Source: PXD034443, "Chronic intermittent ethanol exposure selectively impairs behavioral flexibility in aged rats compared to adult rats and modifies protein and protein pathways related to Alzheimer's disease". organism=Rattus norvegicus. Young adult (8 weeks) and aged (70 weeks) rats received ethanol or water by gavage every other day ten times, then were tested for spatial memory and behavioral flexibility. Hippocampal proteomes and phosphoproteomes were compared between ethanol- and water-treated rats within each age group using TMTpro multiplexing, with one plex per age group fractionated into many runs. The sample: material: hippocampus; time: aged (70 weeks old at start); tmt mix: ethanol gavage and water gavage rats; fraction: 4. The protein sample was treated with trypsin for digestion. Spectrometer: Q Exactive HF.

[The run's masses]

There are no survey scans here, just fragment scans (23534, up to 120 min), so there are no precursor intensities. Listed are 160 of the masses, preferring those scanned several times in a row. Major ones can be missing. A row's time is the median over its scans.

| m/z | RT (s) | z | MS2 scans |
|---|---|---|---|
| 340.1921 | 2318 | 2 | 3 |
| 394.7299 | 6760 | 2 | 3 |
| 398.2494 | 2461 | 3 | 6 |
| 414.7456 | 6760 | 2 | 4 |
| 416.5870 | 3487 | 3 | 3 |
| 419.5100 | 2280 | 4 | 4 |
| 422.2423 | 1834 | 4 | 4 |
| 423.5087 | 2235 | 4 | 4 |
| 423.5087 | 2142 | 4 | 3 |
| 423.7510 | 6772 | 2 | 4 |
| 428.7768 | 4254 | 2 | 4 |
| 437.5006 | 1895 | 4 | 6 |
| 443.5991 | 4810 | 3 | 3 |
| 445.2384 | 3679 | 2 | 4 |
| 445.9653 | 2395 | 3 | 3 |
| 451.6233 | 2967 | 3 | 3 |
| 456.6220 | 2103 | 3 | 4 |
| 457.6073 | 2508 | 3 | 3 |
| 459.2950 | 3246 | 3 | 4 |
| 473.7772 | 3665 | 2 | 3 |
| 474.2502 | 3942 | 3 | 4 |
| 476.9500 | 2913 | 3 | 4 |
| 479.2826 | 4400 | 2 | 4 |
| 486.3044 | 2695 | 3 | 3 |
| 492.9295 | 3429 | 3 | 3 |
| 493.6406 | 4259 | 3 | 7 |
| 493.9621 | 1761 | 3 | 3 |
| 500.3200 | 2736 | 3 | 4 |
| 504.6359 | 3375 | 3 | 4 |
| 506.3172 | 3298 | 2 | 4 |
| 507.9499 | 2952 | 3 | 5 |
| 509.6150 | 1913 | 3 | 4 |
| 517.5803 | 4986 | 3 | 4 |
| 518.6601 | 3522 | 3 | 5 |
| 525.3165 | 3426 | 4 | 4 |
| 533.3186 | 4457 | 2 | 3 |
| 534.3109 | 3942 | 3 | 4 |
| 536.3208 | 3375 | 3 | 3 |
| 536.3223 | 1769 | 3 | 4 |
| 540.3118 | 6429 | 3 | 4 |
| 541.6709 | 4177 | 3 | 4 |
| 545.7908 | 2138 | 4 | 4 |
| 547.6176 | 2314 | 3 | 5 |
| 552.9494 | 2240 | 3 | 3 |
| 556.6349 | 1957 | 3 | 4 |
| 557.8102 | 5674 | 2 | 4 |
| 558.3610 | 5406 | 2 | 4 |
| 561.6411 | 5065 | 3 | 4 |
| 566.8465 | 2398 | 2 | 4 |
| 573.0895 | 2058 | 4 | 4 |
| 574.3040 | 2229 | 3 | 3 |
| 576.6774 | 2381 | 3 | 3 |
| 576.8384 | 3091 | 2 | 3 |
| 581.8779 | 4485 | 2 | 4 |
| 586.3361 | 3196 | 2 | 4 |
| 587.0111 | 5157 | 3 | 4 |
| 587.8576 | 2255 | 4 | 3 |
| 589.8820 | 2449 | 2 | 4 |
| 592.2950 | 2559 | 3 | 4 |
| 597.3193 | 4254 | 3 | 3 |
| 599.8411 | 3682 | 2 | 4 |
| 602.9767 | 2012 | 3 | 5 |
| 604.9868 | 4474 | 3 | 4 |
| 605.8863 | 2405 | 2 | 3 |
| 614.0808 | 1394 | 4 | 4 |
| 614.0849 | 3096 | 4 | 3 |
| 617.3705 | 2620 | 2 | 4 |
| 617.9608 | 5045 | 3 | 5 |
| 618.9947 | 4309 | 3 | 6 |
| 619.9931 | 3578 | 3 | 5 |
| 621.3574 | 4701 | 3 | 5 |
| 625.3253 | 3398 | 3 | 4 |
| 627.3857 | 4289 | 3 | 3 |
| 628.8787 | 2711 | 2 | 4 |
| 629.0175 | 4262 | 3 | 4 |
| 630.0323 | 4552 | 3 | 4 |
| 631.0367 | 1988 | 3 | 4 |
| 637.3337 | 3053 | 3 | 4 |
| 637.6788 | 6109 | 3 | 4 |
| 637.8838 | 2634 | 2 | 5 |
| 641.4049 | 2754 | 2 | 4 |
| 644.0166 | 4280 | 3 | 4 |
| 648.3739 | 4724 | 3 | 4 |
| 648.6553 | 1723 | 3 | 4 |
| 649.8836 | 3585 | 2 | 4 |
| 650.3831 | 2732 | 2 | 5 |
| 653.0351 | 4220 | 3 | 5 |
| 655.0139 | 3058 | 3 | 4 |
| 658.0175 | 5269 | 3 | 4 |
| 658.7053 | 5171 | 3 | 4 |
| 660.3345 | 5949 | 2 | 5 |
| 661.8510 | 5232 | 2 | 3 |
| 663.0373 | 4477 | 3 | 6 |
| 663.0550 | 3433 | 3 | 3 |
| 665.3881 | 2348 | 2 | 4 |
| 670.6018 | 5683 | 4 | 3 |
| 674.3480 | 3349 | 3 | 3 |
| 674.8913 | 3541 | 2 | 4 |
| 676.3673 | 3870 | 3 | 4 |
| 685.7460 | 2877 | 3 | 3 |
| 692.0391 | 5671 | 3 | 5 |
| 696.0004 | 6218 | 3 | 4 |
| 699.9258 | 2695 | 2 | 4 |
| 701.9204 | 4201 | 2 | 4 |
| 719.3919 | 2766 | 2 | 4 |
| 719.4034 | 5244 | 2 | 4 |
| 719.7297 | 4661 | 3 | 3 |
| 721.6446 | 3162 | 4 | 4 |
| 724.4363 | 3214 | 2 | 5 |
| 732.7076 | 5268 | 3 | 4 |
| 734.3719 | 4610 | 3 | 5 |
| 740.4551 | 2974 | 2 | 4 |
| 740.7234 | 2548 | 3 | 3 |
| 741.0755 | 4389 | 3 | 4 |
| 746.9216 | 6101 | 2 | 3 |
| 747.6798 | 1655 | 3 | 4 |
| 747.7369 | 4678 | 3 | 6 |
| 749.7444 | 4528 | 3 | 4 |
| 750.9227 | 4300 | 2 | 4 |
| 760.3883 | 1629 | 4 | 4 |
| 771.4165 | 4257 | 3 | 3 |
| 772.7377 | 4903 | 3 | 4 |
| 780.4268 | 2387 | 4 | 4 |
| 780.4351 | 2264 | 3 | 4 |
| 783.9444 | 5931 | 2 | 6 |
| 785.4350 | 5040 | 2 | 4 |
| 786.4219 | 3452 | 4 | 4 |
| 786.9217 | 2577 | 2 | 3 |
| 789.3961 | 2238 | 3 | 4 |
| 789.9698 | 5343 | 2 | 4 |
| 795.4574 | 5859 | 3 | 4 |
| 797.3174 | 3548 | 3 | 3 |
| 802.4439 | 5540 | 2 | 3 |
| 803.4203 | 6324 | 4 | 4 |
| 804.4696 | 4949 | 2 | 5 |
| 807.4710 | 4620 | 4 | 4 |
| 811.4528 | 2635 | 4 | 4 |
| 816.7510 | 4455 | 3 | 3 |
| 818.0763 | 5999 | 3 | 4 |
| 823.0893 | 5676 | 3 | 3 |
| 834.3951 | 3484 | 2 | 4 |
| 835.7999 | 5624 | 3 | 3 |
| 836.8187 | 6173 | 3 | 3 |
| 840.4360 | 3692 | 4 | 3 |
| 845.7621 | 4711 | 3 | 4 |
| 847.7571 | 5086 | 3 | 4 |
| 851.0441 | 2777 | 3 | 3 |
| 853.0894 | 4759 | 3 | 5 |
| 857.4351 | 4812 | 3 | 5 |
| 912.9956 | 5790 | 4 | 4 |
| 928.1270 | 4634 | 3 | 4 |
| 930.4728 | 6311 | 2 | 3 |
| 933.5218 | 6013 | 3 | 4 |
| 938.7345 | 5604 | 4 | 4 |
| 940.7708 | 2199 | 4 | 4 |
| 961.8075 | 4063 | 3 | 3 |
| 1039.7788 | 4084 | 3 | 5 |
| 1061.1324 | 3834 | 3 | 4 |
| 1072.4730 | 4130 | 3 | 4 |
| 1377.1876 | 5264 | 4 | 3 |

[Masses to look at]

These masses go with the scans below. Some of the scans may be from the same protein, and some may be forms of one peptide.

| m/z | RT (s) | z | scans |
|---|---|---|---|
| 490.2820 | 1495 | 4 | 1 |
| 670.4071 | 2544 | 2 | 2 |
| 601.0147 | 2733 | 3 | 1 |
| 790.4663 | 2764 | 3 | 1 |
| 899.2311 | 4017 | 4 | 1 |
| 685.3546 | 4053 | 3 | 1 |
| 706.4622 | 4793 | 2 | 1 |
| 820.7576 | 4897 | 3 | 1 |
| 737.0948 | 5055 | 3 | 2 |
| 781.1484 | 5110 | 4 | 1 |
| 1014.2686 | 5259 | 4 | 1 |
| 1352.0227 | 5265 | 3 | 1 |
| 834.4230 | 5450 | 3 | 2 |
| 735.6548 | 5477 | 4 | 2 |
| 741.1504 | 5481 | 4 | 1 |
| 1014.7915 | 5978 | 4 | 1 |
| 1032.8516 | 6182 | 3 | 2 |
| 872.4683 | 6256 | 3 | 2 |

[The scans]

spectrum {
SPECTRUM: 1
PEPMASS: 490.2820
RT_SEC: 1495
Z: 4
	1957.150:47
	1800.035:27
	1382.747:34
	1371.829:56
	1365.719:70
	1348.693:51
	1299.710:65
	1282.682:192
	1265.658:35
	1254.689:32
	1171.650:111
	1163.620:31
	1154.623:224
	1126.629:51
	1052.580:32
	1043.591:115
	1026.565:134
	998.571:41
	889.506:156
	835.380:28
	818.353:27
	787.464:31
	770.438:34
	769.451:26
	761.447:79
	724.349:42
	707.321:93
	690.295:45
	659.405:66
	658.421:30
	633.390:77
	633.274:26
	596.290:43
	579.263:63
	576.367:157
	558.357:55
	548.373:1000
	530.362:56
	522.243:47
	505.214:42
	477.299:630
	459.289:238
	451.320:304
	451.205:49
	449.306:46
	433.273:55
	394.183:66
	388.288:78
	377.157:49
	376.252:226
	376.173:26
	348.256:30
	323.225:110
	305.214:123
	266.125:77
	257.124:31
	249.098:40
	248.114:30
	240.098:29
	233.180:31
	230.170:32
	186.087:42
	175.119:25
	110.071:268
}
What each peak is: {"y1": 451.320, "y2": 548.373, "y9": 1382.747, "b1": 376.252, "b2": 477.299, "b3": 576.367, "b4": 633.390, "b5": 761.447, "b6": 889.506, "b7": 1026.565, "b8": 1154.623, "b9": 1282.682, "y2-H2O": 530.362, "y3-H2O": 658.421, "y3-NH3": 659.405, "y4-NH3": 787.464, "y6-NH3": 1052.580, "y9-NH3": 1365.719, "b2-H2O": 459.289, "b3-H2O": 558.357, "b9-NH3": 1265.658, "a1": 348.256, "a2": 449.306, "a7": 998.571, "a8": 1126.629, "a9": 1254.689, "int. GQ": 186.087, "int. QQ": 257.124, "int. QH": 266.125, "int. QQH": 394.183, "int. GQQH": 451.205, "int. QQHQ": 522.243, "immonium H": 110.071, "cleaved tag": 305.214}
Best match: [TMTpro]-ATVGQQHQQQPK[TMTpro]
ID confidence: 0.99
Other contenders: nothing close
Source protein: YLP motif-containing protein 1 (Ylpm1, A0A0G2JYQ3)

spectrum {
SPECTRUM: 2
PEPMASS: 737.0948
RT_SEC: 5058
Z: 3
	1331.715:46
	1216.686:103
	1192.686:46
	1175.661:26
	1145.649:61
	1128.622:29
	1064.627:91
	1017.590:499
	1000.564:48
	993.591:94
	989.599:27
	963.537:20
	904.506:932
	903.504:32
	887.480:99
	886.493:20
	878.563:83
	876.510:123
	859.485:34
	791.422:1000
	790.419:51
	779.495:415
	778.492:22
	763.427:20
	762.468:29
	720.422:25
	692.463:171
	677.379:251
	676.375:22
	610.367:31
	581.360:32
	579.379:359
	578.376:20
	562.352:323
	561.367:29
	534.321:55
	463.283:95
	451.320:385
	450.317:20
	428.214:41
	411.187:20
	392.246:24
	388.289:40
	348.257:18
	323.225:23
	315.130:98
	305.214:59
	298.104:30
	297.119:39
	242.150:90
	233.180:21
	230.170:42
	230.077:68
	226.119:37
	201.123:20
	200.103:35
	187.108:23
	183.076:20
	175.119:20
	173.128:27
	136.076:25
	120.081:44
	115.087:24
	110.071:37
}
What each peak is: {"y1": 451.320, "y2": 579.379, "y3": 692.463, "y4": 779.495, "y5": 878.563, "y6": 993.591, "y7": 1064.627, "y8": 1192.686, "b1": 392.246, "b2": 463.283, "b3": 562.352, "b4": 677.379, "b5": 791.422, "b6": 904.506, "b7": 1017.590, "b8": 1145.649, "b9": 1216.686, "b10": 1331.715, "y2-H2O": 561.367, "y4-NH3": 762.468, "y8-NH3": 1175.661, "b6-H2O": 886.493, "b6-NH3": 887.480, "b7-NH3": 1000.564, "b8-NH3": 1128.622, "a5": 763.427, "a6": 876.510, "a7": 989.599, "int. SL-CO": 173.128, "int. VS": 187.108, "int. QA": 200.103, "int. SL": 201.123, "int. DN": 230.077, "int. LQ": 242.150, "int. QAD": 315.130, "int. LQAD": 428.214, "cleaved tag": 305.214}
Best match: [TMTpro]-SAVDNLLQADVSLQK[TMTpro]
ID confidence: 0.99
Other contenders: nothing close
Source protein: P-type phospholipid transporter (Abca1, A0A8I5ZLK5)

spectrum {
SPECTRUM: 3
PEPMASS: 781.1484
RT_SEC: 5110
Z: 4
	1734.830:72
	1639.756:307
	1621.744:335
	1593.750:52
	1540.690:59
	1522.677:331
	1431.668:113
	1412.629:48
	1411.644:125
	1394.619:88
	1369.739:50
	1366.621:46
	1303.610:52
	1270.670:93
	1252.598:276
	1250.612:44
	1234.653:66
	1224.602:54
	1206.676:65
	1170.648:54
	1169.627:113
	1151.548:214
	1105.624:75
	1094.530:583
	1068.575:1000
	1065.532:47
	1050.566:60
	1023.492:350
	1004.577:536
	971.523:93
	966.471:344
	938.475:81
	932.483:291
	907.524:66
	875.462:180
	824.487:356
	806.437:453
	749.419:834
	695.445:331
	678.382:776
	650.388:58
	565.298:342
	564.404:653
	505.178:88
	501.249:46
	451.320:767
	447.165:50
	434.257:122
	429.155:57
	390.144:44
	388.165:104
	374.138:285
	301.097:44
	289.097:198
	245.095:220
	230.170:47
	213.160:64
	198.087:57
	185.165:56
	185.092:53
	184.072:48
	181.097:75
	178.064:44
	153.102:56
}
What each peak is: {"y1": 451.320, "y2": 564.404, "y3": 695.445, "y4": 824.487, "y5": 971.523, "y6": 1068.575, "y7": 1169.627, "y8": 1270.670, "y9": 1369.739, "b1": 434.257, "b2": 565.298, "b3": 678.382, "b4": 749.419, "b5": 806.437, "b6": 966.471, "b7": 1023.492, "b8": 1094.530, "b9": 1151.548, "b10": 1252.598, "b11": 1412.629, "b12": 1540.690, "b13": 1639.756, "y5-CH4SO": 907.524, "y6-CH4SO": 1004.577, "y6-H2O": 1050.566, "y7-CH4SO": 1105.624, "y8-CH4SO": 1206.676, "b11-H2O": 1394.619, "b12-H2O": 1522.677, "b13-H2O": 1621.744, "b14-H2O": 1734.830, "a3": 650.388, "a6": 938.475, "a10": 1224.602, "int. VI-CO": 185.165, "int. VI": 213.160, "int. PM[Oxidation]": 245.095, "int. C[Carbamidomethyl]Q": 289.097, "int. PM[Oxidation]E": 374.138, "int. C[Carbamidomethyl]QV": 388.165, "int. TC[Carbamidomethyl]Q": 390.144, "int. GTC[Carbamidomethyl]Q": 447.165, "int. C[Carbamidomethyl]QVI": 501.249, "int. PM[Oxidation]EM": 505.178}
Best match: [TMTpro]-EMLAGC[Carbamidomethyl]GAGTC[Carbamidomethyl]QVIVTTPM[Oxidation]EMLK[TMTpro]
ID confidence: 0.99
Other contenders: nothing close
Source protein: Mitochondrial glutamate carrier 1 (Slc25a22, A0A0G2K5L2)

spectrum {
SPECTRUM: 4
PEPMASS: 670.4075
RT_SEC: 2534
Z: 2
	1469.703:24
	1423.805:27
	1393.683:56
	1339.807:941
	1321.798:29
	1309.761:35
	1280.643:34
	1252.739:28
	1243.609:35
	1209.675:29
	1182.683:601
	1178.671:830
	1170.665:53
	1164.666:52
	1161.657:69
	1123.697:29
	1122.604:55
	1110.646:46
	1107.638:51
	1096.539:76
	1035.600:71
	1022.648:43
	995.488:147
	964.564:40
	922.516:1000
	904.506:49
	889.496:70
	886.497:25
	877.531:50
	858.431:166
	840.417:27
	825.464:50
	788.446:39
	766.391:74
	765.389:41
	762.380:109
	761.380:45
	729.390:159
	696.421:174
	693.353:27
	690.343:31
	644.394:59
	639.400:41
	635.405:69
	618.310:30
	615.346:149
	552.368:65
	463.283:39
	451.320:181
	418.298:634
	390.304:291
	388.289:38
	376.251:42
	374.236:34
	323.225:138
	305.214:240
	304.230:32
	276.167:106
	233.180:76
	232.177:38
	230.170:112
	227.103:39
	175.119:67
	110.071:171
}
What each peak is: {"y1": 451.320, "y2": 552.368, "y3": 639.400, "y4": 696.421, "y5": 825.464, "y6": 922.516, "b1": 418.298, "b3": 644.394, "b5": 788.446, "b6": 889.496, "y6-H2O": 904.506, "a1": 390.304, "p": 1339.807, "cleaved tag": 305.214}
Best match: [TMTpro]-LPEGSTK[TMTpro]
ID confidence: 0.99
Other contenders: nothing close
Source protein: NudC domain-containing protein 1 (Nudcd1, A0A9K3Y8F7)

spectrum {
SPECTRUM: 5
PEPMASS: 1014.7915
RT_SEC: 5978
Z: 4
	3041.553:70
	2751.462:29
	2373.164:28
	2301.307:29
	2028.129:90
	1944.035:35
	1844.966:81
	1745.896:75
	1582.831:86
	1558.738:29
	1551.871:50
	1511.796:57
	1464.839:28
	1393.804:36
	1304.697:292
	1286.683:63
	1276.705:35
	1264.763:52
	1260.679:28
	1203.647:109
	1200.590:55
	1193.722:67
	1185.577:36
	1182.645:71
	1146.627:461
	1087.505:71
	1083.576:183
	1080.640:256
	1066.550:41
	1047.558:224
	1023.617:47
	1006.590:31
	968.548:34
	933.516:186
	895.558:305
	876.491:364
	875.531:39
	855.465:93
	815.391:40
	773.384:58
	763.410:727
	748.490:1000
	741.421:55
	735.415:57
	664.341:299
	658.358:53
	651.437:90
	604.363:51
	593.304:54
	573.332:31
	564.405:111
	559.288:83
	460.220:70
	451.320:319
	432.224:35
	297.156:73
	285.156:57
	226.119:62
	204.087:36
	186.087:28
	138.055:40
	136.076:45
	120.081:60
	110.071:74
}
What each peak is: {"y1": 451.320, "y2": 564.405, "y3": 651.437, "y4": 748.490, "y5": 895.558, "y6": 1023.617, "y7": 1080.640, "y8": 1193.722, "y9": 1264.763, "y10": 1393.804, "y11": 1464.839, "y12": 1551.871, "y24": 2751.462, "b3": 593.304, "b4": 664.341, "b5": 763.410, "b6": 876.491, "b7": 933.516, "b8": 1047.558, "b9": 1146.627, "b10": 1203.647, "b11": 1304.697, "y6-NH3": 1006.590, "b11-H2O": 1286.683, "b14-H2O": 1511.796, "b15-H2O": 1582.831, "b16-H2O": 1745.896, "b17-H2O": 1844.966, "b18-H2O": 1944.035, "a5": 735.415, "a11": 1276.705, "int. GQ": 186.087, "int. PGA": 226.119, "int. LGN": 285.156, "int. PGAA": 297.156, "int. QFPS": 460.220, "int. PGAAYV": 559.288, "immonium F": 120.081, "immonium Y": 136.076}
Best match: [TMTpro]-GAC[Carbamidomethyl]AVLGNVGTPGAAYVVDGQEISAEALGQFPSIK[TMTpro] isolated at M+1
ID confidence: 0.99
Other contenders: nothing close
Source protein: Golgin A3 (Golga3, D3ZLD5)

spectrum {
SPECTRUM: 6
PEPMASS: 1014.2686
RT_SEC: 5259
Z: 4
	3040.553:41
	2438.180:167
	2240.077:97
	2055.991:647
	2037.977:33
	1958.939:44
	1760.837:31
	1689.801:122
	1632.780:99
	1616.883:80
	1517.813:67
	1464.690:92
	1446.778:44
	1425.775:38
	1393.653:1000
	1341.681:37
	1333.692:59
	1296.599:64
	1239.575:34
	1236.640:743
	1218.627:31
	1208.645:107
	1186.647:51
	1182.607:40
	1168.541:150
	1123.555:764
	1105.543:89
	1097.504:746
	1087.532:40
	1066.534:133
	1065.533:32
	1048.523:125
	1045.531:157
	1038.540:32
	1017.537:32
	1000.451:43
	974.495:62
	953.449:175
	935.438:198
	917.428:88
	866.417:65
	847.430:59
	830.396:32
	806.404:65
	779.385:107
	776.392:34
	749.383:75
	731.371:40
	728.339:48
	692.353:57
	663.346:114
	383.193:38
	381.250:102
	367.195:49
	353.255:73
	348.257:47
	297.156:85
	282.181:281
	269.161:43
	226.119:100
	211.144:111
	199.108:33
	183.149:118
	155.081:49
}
What each peak is: {"y6": 728.339, "y9": 1000.451, "y10": 1097.504, "y11": 1168.541, "y12": 1239.575, "y13": 1296.599, "y14": 1393.653, "y15": 1464.690, "y17": 1632.780, "y18": 1689.801, "y19": 1760.837, "y21": 1958.939, "y22": 2055.991, "y24": 2240.077, "y26": 2438.180, "b4": 692.353, "b5": 779.385, "b6": 866.417, "b7": 953.449, "b8": 1066.534, "b9": 1123.555, "b10": 1236.640, "b11": 1333.692, "b12": 1446.778, "b13": 1517.813, "b14": 1616.883, "y22-H2O": 2037.977, "b7-H2O": 935.438, "b8-H2O": 1048.523, "b9-H2O": 1105.543, "b10-H2O": 1218.627, "a8": 1038.540, "a10": 1208.645, "int. GP": 155.081, "int. IP-CO": 183.149, "int. PT": 199.108, "int. IP": 211.144, "int. AGP": 226.119, "int. PIA": 282.181, "int. AGPA": 297.156, "int. PPTA": 367.195, "int. IGIP": 381.250, "int. PTPS": 383.193}
Best match: [TMTpro]-ENSGSSSIGIPIAVPTPSPPTAGPAAPGAAPGSQYGTMTR
ID confidence: 0.99
Other contenders: nothing close
Source protein: Abl interactor 1 (Abi1, Q9QZM5)

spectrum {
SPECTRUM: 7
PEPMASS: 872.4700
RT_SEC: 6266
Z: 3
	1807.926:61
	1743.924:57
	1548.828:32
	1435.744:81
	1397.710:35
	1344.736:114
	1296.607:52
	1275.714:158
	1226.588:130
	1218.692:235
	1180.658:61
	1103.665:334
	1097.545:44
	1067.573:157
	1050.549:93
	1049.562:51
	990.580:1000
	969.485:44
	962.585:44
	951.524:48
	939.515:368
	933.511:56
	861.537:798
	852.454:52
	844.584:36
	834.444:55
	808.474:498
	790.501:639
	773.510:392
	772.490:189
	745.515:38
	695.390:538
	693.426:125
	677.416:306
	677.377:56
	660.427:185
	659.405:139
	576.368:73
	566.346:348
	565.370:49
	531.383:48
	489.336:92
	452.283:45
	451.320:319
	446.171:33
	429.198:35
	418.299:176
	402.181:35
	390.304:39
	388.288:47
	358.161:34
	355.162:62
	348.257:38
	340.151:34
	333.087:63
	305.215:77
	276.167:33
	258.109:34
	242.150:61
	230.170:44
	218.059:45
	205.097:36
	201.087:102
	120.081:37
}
What each peak is: {"y1": 451.320, "y2": 566.346, "y3": 695.390, "y4": 808.474, "y5": 939.515, "y6": 1067.573, "y7": 1180.658, "y9": 1397.710, "b1": 418.299, "b2": 489.336, "b3": 576.368, "b4": 677.416, "b5": 790.501, "b6": 861.537, "b7": 990.580, "b8": 1103.665, "b9": 1218.692, "b10": 1275.714, "b11": 1435.744, "b12": 1548.828, "b14": 1807.926, "y3-H2O": 677.377, "y6-H2O": 1049.562, "y6-NH3": 1050.549, "b4-H2O": 659.405, "b5-H2O": 772.490, "a1": 390.304, "a7": 962.585, "int. AE": 201.087, "int. GC[Carbamidomethyl]": 218.059, "int. LQ": 242.150, "int. DGC[Carbamidomethyl]": 333.087, "int. ELD-H2O": 340.151, "int. ELD": 358.161, "int. C[Carbamidomethyl]LQ": 402.181, "int. AELD": 429.198, "int. LDGC[Carbamidomethyl]": 446.171, "cleaved tag": 305.215}
Best match: [TMTpro]-LASTLAELDGC[Carbamidomethyl]LQMLEDK[TMTpro]
ID confidence: 0.99
Other contenders: nothing close
Source protein: glutathione transferase (Gstt3, A0A8I6GKZ0)

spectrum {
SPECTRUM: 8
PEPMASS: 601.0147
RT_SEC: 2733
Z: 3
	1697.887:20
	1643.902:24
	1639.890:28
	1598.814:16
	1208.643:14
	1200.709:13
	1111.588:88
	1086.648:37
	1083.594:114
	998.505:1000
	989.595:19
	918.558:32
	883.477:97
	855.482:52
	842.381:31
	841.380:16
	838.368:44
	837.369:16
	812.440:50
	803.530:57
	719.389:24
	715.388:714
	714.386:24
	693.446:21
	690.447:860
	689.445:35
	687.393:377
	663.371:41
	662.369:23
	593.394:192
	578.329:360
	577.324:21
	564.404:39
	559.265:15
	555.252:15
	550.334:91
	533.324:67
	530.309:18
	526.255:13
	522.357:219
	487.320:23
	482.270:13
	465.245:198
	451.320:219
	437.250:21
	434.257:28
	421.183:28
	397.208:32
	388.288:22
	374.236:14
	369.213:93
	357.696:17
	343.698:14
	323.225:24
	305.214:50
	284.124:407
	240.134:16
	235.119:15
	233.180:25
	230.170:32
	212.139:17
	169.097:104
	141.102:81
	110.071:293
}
What each peak is: {"y1": 451.320, "y2": 522.357, "y3": 593.394, "y4": 690.447, "y5": 803.530, "y6": 918.558, "y7": 989.595, "y8": 1086.648, "b1": 465.245, "b2": 578.329, "b3": 715.388, "b4": 812.440, "b5": 883.477, "b6": 998.505, "b7": 1111.588, "b8": 1208.643, "a1": 437.250, "a2": 550.334, "a3": 687.393, "a5": 855.482, "a7": 1083.594, "int. PA-CO": 141.102, "int. PA": 169.097, "int. HP": 235.119, "int. PAA": 240.134, "int. PAD": 284.124, "int. PADI": 397.208, "int. HPAD": 421.183, "immonium H": 110.071, "cleaved tag": 305.214}
Best match: [TMTpro]-C[Carbamidomethyl]IHPADIPAAK[TMTpro]
ID confidence: 0.99
Other contenders: nothing close
Source protein: Threonine synthase-like 1 (Thnsl1, E9PTK4)

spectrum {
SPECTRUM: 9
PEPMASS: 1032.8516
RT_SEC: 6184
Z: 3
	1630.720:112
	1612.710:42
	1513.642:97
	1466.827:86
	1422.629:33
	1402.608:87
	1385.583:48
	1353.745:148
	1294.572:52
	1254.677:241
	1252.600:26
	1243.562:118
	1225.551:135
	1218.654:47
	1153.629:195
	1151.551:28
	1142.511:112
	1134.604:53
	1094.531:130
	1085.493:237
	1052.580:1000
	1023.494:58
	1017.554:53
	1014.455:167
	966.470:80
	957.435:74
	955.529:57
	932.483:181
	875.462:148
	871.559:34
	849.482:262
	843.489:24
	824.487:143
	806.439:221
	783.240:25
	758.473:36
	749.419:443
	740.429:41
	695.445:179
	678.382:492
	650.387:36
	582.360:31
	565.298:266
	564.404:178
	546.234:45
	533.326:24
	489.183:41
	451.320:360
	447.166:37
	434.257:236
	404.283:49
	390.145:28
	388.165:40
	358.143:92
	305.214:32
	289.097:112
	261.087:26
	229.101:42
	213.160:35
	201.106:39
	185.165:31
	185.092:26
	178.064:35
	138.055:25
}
Relative to scan 3, this peptide measures about 25.03 Da lighter. Shared peaks include that scan's b2, b3, b4, b5, y1, y2, y3 and y4.
What each peak is: {"y1": 451.320, "y2": 564.404, "y3": 695.445, "y4": 824.487, "y5": 955.529, "y6": 1052.580, "y7": 1153.629, "y8": 1254.677, "y9": 1353.745, "y10": 1466.827, "b1": 434.257, "b2": 565.298, "b3": 678.382, "b4": 749.419, "b5": 806.439, "b6": 957.435, "b7": 1014.455, "b8": 1085.493, "b9": 1142.511, "b10": 1243.562, "b13": 1630.720, "b10-H2O": 1225.551, "b11-H2O": 1385.583, "b12-H2O": 1513.642, "b13-H2O": 1612.710, "a3": 650.387, "int. VI-CO": 185.165, "int. PM-CO": 201.106, "int. VI": 213.160, "int. PM": 229.101, "int. C[Carbamidomethyl]Q": 289.097, "int. PME": 358.143, "int. C[Carbamidomethyl]QV": 388.165, "int. TC[Carbamidomethyl]Q": 390.145, "int. GTC[Carbamidomethyl]Q": 447.166, "int. PMEM": 489.183, "cleaved tag": 305.214}
Best match: [TMTpro]-EMLAGC[Trioxidation]GAGTC[Carbamidomethyl]QVIVTTPMEMLK[TMTpro]
ID confidence: 0.90
Other contenders: nothing close
Source protein: Mitochondrial glutamate carrier 1 (Slc25a22, A0A0G2K5L2)

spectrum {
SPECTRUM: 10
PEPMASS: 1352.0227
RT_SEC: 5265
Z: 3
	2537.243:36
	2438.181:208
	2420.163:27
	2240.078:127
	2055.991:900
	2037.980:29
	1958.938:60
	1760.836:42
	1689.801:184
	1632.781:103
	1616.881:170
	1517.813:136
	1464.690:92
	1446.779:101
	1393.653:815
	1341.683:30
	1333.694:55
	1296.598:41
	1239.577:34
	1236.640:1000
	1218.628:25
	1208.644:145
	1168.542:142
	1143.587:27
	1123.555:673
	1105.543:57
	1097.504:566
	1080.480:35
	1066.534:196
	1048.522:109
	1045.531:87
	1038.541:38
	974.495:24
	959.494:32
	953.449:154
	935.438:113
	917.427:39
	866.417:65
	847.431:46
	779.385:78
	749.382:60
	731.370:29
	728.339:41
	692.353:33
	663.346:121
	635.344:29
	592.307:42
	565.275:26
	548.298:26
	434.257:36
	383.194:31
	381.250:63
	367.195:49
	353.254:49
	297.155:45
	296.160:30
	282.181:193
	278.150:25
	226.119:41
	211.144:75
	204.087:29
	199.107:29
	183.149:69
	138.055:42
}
The same neutral mass as scan 6, in a different charge state and at about the same time. The peaks in common include that scan's y15, y17, y18, y19, y21, y22, y24 and y26.
What each peak is: {"y5": 565.275, "y6": 728.339, "y10": 1097.504, "y11": 1168.542, "y12": 1239.577, "y13": 1296.598, "y14": 1393.653, "y15": 1464.690, "y17": 1632.781, "y18": 1689.801, "y19": 1760.836, "y21": 1958.938, "y22": 2055.991, "y24": 2240.078, "y26": 2438.181, "y27": 2537.243, "b1": 434.257, "b2": 548.298, "b4": 692.353, "b5": 779.385, "b6": 866.417, "b7": 953.449, "b8": 1066.534, "b9": 1123.555, "b10": 1236.640, "b11": 1333.694, "b12": 1446.779, "b13": 1517.813, "b14": 1616.881, "y10-NH3": 1080.480, "y22-H2O": 2037.980, "y26-H2O": 2420.163, "b7-H2O": 935.438, "b8-H2O": 1048.522, "b9-H2O": 1105.543, "b10-H2O": 1218.628, "a8": 1038.541, "a10": 1208.644, "int. IP-CO": 183.149, "int. PT": 199.107, "int. IP": 211.144, "int. AGP": 226.119, "int. PTP-H2O": 278.150, "int. PIA": 282.181, "int. PTP": 296.160, "int. AGPA": 297.155, "int. PPTA": 367.195, "int. IGIP": 381.250, "int. PTPS": 383.194}
Best match: [TMTpro]-ENSGSSSIGIPIAVPTPSPPTAGPAAPGAAPGSQYGTMTR
ID confidence: 0.99
Other contenders: nothing close
Source protein: Abl interactor 1 (Abi1, Q9QZM5)

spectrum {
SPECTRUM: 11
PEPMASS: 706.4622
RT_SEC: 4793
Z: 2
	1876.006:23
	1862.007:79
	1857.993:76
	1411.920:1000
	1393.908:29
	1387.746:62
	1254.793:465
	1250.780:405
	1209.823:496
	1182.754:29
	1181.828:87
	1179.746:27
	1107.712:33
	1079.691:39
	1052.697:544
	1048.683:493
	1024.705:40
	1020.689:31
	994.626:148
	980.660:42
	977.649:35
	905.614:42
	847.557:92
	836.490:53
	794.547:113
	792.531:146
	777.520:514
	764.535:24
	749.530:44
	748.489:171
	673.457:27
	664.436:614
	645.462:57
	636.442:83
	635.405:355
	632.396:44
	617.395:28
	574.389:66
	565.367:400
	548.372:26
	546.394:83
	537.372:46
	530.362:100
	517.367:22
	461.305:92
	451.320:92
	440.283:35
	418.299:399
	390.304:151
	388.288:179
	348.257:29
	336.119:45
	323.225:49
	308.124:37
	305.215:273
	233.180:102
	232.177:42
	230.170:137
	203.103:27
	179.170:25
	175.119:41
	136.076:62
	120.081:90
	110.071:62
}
What each peak is: {"y1": 451.320, "y3": 635.405, "y4": 748.489, "y5": 847.557, "y6": 994.626, "b1": 418.299, "b2": 565.367, "b3": 664.436, "b4": 777.520, "y3-H2O": 617.395, "a1": 390.304, "a2": 537.372, "a3": 636.442, "a4": 749.530, "p": 1411.920, "immonium F": 120.081, "cleaved tag": 305.215}
Best match: [TMTpro]-LFVLT[Dehydrated]TK[TMTpro]
ID confidence: 0.45
Other contenders: [TMTpro]-LFVLTT[Dehydrated]K[TMTpro], 0.45
The peaks do not settle the modification site.
Source protein: NudC domain-containing protein 1 (Nudcd1, A0A9K3Y8F7)

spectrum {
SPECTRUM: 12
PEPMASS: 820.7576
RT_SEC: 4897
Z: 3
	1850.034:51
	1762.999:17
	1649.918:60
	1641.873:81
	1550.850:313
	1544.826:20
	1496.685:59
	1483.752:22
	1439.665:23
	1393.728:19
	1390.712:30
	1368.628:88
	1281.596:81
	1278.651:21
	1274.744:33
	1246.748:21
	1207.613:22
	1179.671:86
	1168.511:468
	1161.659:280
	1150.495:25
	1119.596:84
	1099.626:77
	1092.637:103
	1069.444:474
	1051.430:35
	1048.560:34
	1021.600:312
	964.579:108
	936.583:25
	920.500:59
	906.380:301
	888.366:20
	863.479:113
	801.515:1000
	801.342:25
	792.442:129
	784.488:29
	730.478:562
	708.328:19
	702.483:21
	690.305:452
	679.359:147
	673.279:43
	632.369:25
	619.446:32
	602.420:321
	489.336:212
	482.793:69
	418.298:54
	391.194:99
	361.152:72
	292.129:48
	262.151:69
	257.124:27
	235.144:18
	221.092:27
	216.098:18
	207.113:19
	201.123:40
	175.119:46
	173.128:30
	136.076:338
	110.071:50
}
What each peak is: {"y1": 175.119, "y2": 262.151, "y3": 391.194, "y6": 690.305, "y8": 906.380, "y9": 1069.444, "y10": 1168.511, "y11": 1281.596, "y12": 1368.628, "y13": 1439.665, "y14": 1496.685, "b1": 418.298, "b2": 489.336, "b3": 602.420, "b4": 730.478, "b5": 801.515, "b6": 964.579, "b7": 1021.600, "b8": 1092.637, "b9": 1179.671, "y6-NH3": 673.279, "y7-H2O": 801.342, "y8-H2O": 888.366, "y9-H2O": 1051.430, "y10-H2O": 1150.495, "b5-NH3": 784.488, "b9-H2O": 1161.659, "b10-H2O": 1274.744, "a4": 702.483, "a6": 936.583, "int. SI-CO": 173.128, "int. SI": 201.123, "int. GAS": 216.098, "int. YG": 221.092, "int. AYG": 292.129, "immonium Y": 136.076}
Best match: [TMTpro]-LAIQAYGASIVYSEPSDESR
ID confidence: 0.99
Other contenders: nothing close
Source protein: Serine racemase (Srr, Q76EQ0)

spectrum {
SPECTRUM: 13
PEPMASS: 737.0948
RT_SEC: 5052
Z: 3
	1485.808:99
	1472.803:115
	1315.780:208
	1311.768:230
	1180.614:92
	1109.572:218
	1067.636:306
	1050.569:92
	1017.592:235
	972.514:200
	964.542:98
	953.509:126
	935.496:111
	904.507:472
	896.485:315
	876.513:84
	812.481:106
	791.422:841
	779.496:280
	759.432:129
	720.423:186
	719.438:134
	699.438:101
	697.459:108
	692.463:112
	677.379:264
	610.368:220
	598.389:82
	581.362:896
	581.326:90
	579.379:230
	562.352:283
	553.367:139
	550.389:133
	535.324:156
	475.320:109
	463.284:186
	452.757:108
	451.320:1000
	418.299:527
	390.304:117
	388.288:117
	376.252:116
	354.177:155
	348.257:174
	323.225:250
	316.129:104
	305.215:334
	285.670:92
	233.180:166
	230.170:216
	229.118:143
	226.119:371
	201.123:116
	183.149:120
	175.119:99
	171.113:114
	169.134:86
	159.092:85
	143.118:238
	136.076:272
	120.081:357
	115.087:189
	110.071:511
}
The same precursor as scan 2 and at about the same time. The peaks in common include scan 2's b4, b5, b6, b7, y1, y2, y3 and y4.
What each peak is: {"y1": 451.320, "y2": 579.379, "y3": 692.463, "y4": 779.496, "b2": 463.284, "b3": 562.352, "b4": 677.379, "b5": 791.422, "b6": 904.507, "b7": 1017.592, "a6": 876.513, "cleaved tag": 305.215}
Best match: [TMTpro]-SAVDNLLQADVSLQK[TMTpro]
ID confidence: 0.99
Other contenders: nothing close
Source protein: P-type phospholipid transporter (Abca1, A0A8I5ZLK5)

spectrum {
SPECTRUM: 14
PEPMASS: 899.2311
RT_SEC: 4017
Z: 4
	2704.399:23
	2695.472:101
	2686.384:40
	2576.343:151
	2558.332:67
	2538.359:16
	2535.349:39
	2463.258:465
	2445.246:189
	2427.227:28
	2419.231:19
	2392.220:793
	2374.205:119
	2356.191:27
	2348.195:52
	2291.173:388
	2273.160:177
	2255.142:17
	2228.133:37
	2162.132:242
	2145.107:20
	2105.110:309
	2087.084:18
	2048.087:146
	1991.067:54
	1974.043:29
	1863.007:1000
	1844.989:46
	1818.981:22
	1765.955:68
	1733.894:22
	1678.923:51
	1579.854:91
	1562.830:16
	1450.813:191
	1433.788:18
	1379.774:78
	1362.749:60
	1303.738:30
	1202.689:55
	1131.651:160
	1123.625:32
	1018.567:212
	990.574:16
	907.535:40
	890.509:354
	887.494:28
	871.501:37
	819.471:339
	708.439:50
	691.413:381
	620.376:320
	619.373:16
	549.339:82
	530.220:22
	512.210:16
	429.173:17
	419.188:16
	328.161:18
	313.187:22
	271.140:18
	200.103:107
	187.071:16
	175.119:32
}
What each peak is: {"y1": 175.119, "y8": 887.494, "y13": 1379.774, "y14": 1450.813, "y15": 1579.854, "y16": 1678.923, "y17": 1765.955, "y18": 1863.007, "y19": 1991.067, "y20": 2048.087, "y21": 2105.110, "y22": 2162.132, "y23": 2291.173, "y24": 2392.220, "y25": 2463.258, "y26": 2576.343, "y27": 2704.399, "b2": 549.339, "b3": 620.376, "b4": 691.413, "b5": 819.471, "b6": 890.509, "b7": 1018.567, "b8": 1131.651, "b9": 1202.689, "b10": 1303.738, "y10-NH3": 1123.625, "y13-NH3": 1362.749, "y14-NH3": 1433.788, "y15-NH3": 1562.830, "y18-H2O": 1844.989, "y19-NH3": 1974.043, "y21-H2O": 2087.084, "y22-NH3": 2145.107, "y23-H2O": 2273.160, "y24-H2O": 2374.205, "y25-H2O": 2445.246, "y26-H2O": 2558.332, "y27-H2O": 2686.384, "a7": 990.574, "int. Q[Deamidated]G": 187.071, "int. AQ": 200.103, "int. AAQ": 271.140, "int. AQL": 313.187, "int. QAQ": 328.161}
Best match: [TMTpro]-MLAAQAQLATQ[Deamidated]GGGQPSVEAPAAPRPTATQLTR
ID confidence: 0.70
Other contenders: [TMTpro]-MLAAQAQLATQGGGQPSVEAPAAPRPTATQLTR isolated at M+1, 0.25
Deamidation and a 13C precursor both add about 1 Da.
Source protein: Mitochondrial glutamate carrier 1 (Slc25a22, A0A0G2K5L2)

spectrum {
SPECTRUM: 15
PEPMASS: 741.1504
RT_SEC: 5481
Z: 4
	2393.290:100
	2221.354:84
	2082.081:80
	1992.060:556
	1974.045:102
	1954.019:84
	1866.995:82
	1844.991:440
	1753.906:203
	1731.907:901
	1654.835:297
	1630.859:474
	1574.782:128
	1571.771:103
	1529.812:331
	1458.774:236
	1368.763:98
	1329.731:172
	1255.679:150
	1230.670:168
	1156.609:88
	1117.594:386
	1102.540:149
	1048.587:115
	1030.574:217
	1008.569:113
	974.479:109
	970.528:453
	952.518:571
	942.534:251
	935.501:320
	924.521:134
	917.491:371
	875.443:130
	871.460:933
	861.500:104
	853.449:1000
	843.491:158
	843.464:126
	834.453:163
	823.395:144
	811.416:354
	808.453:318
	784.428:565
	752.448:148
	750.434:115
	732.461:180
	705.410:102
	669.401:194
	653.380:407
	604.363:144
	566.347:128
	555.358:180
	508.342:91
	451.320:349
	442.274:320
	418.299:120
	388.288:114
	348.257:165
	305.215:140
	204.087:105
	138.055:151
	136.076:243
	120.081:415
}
What each peak is: {"y1": 451.320, "y2": 566.347, "y3": 653.380, "y4": 752.448, "y6": 1008.569, "y10": 1458.774, "y11": 1529.812, "y12": 1630.859, "y13": 1731.907, "y14": 1844.991, "y15": 1992.060, "b1": 442.274, "b2": 555.358, "b3": 669.401, "b4": 784.428, "b5": 871.460, "b6": 970.528, "b7": 1117.594, "b8": 1230.670, "b12": 1654.835, "b13": 1753.906, "b14": 1866.995, "b15": 1954.019, "b16": 2082.081, "y15-H2O": 1974.045, "b5-H2O": 853.449, "b6-H2O": 952.518, "a5": 843.464, "a6": 942.534, "immonium F": 120.081, "cleaved tag": 305.215}
Best match: [TMTpro]-HINDSVFLTTAEVISQQVSDK[TMTpro] and a sodium ion in place of a proton (+21.982 Da), position not fixed by the fragments
ID confidence: 0.90
Other contenders: nothing close
Source protein: NADP-dependent malic enzyme (Me1, P13697)

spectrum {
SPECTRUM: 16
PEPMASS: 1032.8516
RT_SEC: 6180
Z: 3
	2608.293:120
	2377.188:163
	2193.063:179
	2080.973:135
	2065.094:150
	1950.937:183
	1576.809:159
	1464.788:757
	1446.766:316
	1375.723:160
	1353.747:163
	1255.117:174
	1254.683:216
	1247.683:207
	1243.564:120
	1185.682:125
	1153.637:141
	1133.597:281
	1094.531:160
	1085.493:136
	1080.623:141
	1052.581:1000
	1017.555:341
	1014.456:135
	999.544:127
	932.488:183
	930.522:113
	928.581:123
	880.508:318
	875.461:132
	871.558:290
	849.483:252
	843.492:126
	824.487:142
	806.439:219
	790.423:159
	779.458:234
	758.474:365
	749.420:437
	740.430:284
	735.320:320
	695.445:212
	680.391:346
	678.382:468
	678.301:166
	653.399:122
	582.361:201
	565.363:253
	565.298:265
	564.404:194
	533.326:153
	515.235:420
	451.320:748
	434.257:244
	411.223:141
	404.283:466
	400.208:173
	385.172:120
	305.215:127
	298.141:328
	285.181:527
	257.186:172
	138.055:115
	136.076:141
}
Same precursor as scan 9 and at about the same time. Shared peaks include scan 9's y1, y2, y3, y4, y6, y7, y8 and y9.
What each peak is: {"y1": 451.320, "y2": 564.404, "y3": 695.445, "y4": 824.487, "y6": 1052.581, "y7": 1153.637, "y8": 1254.683, "y9": 1353.747, "b1": 434.257, "b2": 565.298, "b3": 678.382, "b4": 749.420, "b5": 806.439, "b7": 1014.456, "b8": 1085.493, "b10": 1243.564, "y16-H2O": 2065.094, "cleaved tag": 305.215}
Best match: [TMTpro]-EMLAGC[Trioxidation]GAGTC[Carbamidomethyl]QVIVTTPMEMLK[TMTpro]
ID confidence: 0.90
Other contenders: nothing close
Source protein: Mitochondrial glutamate carrier 1 (Slc25a22, A0A0G2K5L2)

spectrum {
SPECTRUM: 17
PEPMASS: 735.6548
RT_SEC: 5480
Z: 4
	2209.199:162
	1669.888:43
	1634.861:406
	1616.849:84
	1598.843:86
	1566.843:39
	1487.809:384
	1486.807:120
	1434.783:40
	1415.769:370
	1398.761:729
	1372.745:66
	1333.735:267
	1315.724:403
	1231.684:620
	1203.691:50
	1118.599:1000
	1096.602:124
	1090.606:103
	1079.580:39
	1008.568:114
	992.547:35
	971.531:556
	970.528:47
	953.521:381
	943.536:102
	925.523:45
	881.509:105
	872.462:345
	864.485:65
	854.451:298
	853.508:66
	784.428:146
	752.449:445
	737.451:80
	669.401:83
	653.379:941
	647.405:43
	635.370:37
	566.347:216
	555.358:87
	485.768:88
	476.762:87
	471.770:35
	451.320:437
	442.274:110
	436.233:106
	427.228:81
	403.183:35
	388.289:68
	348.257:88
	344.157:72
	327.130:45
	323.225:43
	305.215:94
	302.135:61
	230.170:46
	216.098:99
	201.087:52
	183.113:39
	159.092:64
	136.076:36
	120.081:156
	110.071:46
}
Relative to scan 15, this peptide measures about 21.98 Da lighter. Recurring here: scan 15's b3, b4, b6, y1, y2, y3, y4 and y6.
What each peak is: {"y1": 451.320, "y2": 566.347, "y3": 653.379, "y4": 752.449, "y6": 1008.568, "b1": 442.274, "b2": 555.358, "b3": 669.401, "b4": 784.428, "b5^2": 436.233, "b6": 970.528, "b6^2": 485.768, "y3-H2O": 635.370, "b5-H2O^2": 427.228, "b6-H2O^2": 476.762, "int. DSV": 302.135, "int. SQQ": 344.157, "int. TTAE": 403.183, "immonium H": 110.071, "immonium F": 120.081, "cleaved tag": 305.215}
Best match: [TMTpro]-HINDSVFLTTAEVISQQVSDK[TMTpro]
ID confidence: 0.99
Other contenders: nothing close
Source protein: NADP-dependent malic enzyme (Me1, P13697)

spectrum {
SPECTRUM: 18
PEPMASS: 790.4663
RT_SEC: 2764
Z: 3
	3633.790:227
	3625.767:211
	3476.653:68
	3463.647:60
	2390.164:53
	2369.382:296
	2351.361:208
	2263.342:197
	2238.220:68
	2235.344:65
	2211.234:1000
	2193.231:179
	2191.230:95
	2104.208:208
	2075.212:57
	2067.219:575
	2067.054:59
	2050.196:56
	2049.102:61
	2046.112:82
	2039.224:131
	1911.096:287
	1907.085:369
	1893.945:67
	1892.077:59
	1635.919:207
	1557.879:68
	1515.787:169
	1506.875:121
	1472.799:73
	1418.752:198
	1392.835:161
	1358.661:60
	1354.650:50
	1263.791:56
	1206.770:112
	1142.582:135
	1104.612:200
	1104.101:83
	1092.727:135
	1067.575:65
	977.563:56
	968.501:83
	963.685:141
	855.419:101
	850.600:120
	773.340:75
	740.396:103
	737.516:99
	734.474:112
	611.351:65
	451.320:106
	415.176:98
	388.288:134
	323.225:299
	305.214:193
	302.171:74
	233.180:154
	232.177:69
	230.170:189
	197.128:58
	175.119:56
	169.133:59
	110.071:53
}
What each peak is: {"y3": 302.171, "y4": 734.474, "y6": 977.563, "b1": 737.516, "b2": 850.600, "b3": 963.685, "b4": 1092.727, "b5": 1206.770, "b6": 1263.791, "b7": 1392.835, "b8": 1506.875, "b9": 1635.919, "b10-H2O": 2050.196, "p": 2369.382, "cleaved tag": 305.214}
Best match: [TMTpro]-K[TMTpro]IIENGENEK[TMTpro]PVS
ID confidence: 0.99
Other contenders: nothing close
Source protein: Oligoribonuclease, mitochondrial (Rexo2, Q5U1X1)

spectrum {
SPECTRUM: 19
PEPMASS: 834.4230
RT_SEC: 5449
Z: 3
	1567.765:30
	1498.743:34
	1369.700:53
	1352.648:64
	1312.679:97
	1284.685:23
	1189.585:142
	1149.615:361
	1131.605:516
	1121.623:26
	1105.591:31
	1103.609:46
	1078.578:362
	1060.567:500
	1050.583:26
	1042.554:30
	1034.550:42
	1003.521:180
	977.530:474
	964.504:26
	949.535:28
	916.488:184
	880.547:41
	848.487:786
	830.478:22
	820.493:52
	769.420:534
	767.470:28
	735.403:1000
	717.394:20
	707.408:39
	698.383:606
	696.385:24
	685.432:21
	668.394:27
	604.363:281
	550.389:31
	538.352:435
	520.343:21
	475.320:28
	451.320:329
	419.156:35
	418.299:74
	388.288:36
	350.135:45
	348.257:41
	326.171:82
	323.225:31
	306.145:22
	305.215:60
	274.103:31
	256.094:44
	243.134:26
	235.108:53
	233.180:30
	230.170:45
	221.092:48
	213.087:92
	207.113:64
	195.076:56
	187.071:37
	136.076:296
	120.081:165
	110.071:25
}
What each peak is: {"y1": 451.320, "y2": 538.352, "y3": 698.383, "y4": 769.420, "y5": 916.488, "y6": 1003.521, "y8": 1189.585, "y9": 1352.648, "b1": 418.299, "b2": 475.320, "b3": 604.363, "b4": 735.403, "b5": 848.487, "b6": 977.530, "b7": 1078.578, "b8": 1149.615, "b9": 1312.679, "b10": 1369.700, "b11": 1498.743, "y2-H2O": 520.343, "b4-H2O": 717.394, "b5-H2O": 830.478, "b7-H2O": 1060.567, "b8-H2O": 1131.605, "b12-H2O": 1567.765, "a4": 707.408, "a5": 820.493, "a6": 949.535, "a7": 1050.583, "a8": 1121.623, "a9": 1284.685, "int. GE": 187.071, "int. AY-CO": 207.113, "int. YG": 221.092, "int. AY": 235.108, "int. IE": 243.134, "int. GES-H2O": 256.094, "int. GES": 274.103, "int. SFA": 306.145, "int. YGE": 350.135, "immonium F": 120.081, "immonium Y": 136.076, "cleaved tag": 305.215}
Best match: [TMTpro]-LGEMIETAYGESFAC[Carbamidomethyl]SK[TMTpro]
ID confidence: 0.99
Other contenders: nothing close
Source protein: Threonine synthase-like 1 (Thnsl1, E9PTK4)

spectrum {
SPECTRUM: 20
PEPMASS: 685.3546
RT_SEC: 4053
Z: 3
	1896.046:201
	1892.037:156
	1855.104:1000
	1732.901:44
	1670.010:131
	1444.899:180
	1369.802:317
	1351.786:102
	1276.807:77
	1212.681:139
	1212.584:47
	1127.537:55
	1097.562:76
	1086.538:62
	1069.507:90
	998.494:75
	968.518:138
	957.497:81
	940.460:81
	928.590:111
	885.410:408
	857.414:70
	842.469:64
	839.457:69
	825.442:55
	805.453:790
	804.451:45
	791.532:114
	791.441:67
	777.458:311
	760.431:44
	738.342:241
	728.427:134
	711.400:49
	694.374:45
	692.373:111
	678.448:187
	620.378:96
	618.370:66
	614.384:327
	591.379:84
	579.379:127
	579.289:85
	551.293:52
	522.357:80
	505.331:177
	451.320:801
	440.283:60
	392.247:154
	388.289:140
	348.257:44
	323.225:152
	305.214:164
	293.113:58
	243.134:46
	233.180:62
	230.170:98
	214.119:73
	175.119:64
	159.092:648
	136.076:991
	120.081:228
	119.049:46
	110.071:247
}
What each peak is: {"y1": 451.320, "y2": 614.384, "y3": 728.427, "y4": 842.469, "y5": 957.497, "y6": 1086.538, "b1": 392.247, "b2": 505.331, "b4": 805.453, "b5": 968.518, "b6": 1097.562, "b7": 1212.584, "y3-NH3": 711.400, "y4-NH3": 825.442, "y6-NH3": 1069.507, "a3": 591.379, "a4": 777.458, "int. YE": 293.113, "immonium Y": 136.076, "immonium W": 159.092, "cleaved tag": 305.214}
Best match: [TMTpro]-SLNWYEDNNYK[TMTpro]
ID confidence: 0.99
Other contenders: nothing close
Source protein: P-type phospholipid transporter (Abca1, A0A8I5ZLK5)

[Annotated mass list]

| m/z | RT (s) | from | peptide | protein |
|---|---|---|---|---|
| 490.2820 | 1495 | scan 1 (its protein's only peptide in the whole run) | [TMTpro]-ATVGQQHQQQPK[TMTpro] | Ylpm1 (rests on one peptide) |
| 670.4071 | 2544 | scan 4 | [TMTpro]-LPEGSTK[TMTpro] | Nudcd1 |
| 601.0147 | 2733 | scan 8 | [TMTpro]-C[Carbamidomethyl]IHPADIPAAK[TMTpro] | Thnsl1 |
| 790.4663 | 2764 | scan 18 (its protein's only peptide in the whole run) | [TMTpro]-K[TMTpro]IIENGENEK[TMTpro]PVS | Rexo2 (rests on one peptide) |
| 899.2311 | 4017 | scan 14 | [TMTpro]-MLAAQAQLATQ[Deamidated]GGGQPSVEAPAAPRPTATQLTR (uncertain) | Slc25a22 |
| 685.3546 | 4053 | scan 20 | [TMTpro]-SLNWYEDNNYK[TMTpro] | Abca1 |
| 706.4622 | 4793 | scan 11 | [TMTpro]-LFVLT[Dehydrated]TK[TMTpro] (site uncertain) | Nudcd1 |
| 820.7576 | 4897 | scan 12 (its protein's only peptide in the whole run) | [TMTpro]-LAIQAYGASIVYSEPSDESR | Srr (rests on one peptide) |
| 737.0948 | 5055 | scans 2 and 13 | [TMTpro]-SAVDNLLQADVSLQK[TMTpro] | Abca1 |
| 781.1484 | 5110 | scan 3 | [TMTpro]-EMLAGC[Carbamidomethyl]GAGTC[Carbamidomethyl]QVIVTTPM[Oxidation]EMLK[TMTpro] | Slc25a22 |
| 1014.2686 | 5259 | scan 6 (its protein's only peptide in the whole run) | [TMTpro]-ENSGSSSIGIPIAVPTPSPPTAGPAAPGAAPGSQYGTMTR | Abi1 (rests on one peptide) |
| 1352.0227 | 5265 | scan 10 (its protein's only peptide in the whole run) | [TMTpro]-ENSGSSSIGIPIAVPTPSPPTAGPAAPGAAPGSQYGTMTR | Abi1 (rests on one peptide) |
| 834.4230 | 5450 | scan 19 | [TMTpro]-LGEMIETAYGESFAC[Carbamidomethyl]SK[TMTpro] | Thnsl1 |
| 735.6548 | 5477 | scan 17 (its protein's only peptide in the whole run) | [TMTpro]-HINDSVFLTTAEVISQQVSDK[TMTpro] | Me1 (rests on one peptide) |
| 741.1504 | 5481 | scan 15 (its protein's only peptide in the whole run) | [TMTpro]-HINDSVFLTTAEVISQQVSDK[TMTpro] plus a sodium ion in place of a proton (+21.982 Da), site not determined | Me1 (rests on one peptide) |
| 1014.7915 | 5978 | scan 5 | [TMTpro]-GAC[Carbamidomethyl]AVLGNVGTPGAAYVVDGQEISAEALGQFPSIK[TMTpro] isolated at M+1 | Golga3 |
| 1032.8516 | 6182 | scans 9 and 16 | [TMTpro]-EMLAGC[Trioxidation]GAGTC[Carbamidomethyl]QVIVTTPMEMLK[TMTpro] | Slc25a22 |
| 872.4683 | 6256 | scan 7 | [TMTpro]-LASTLAELDGC[Carbamidomethyl]LQMLEDK[TMTpro] | Gstt3 |

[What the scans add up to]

- Scans 2, 13 and 20: 2 peptides of P-type phospholipid transporter (Abca1, A0A8I5ZLK5). These scans cover residues 167-181 and 321-331 of its 2263 residues.
- Scans 3, 9, 14 and 16: 2 peptides of Mitochondrial glutamate carrier 1 (Slc25a22, A0A0G2K5L2). These scans cover residues 106-128 and 143-175 of its 323 residues.
- Scans 4 and 11: 2 peptides of NudC domain-containing protein 1 (Nudcd1, A0A9K3Y8F7). These scans cover residues 290-296 and 563-569 of its 580 residues.
- Scans 8 and 19: 2 peptides of Threonine synthase-like 1 (Thnsl1, E9PTK4). These scans cover residues 299-326 of its 745 residues.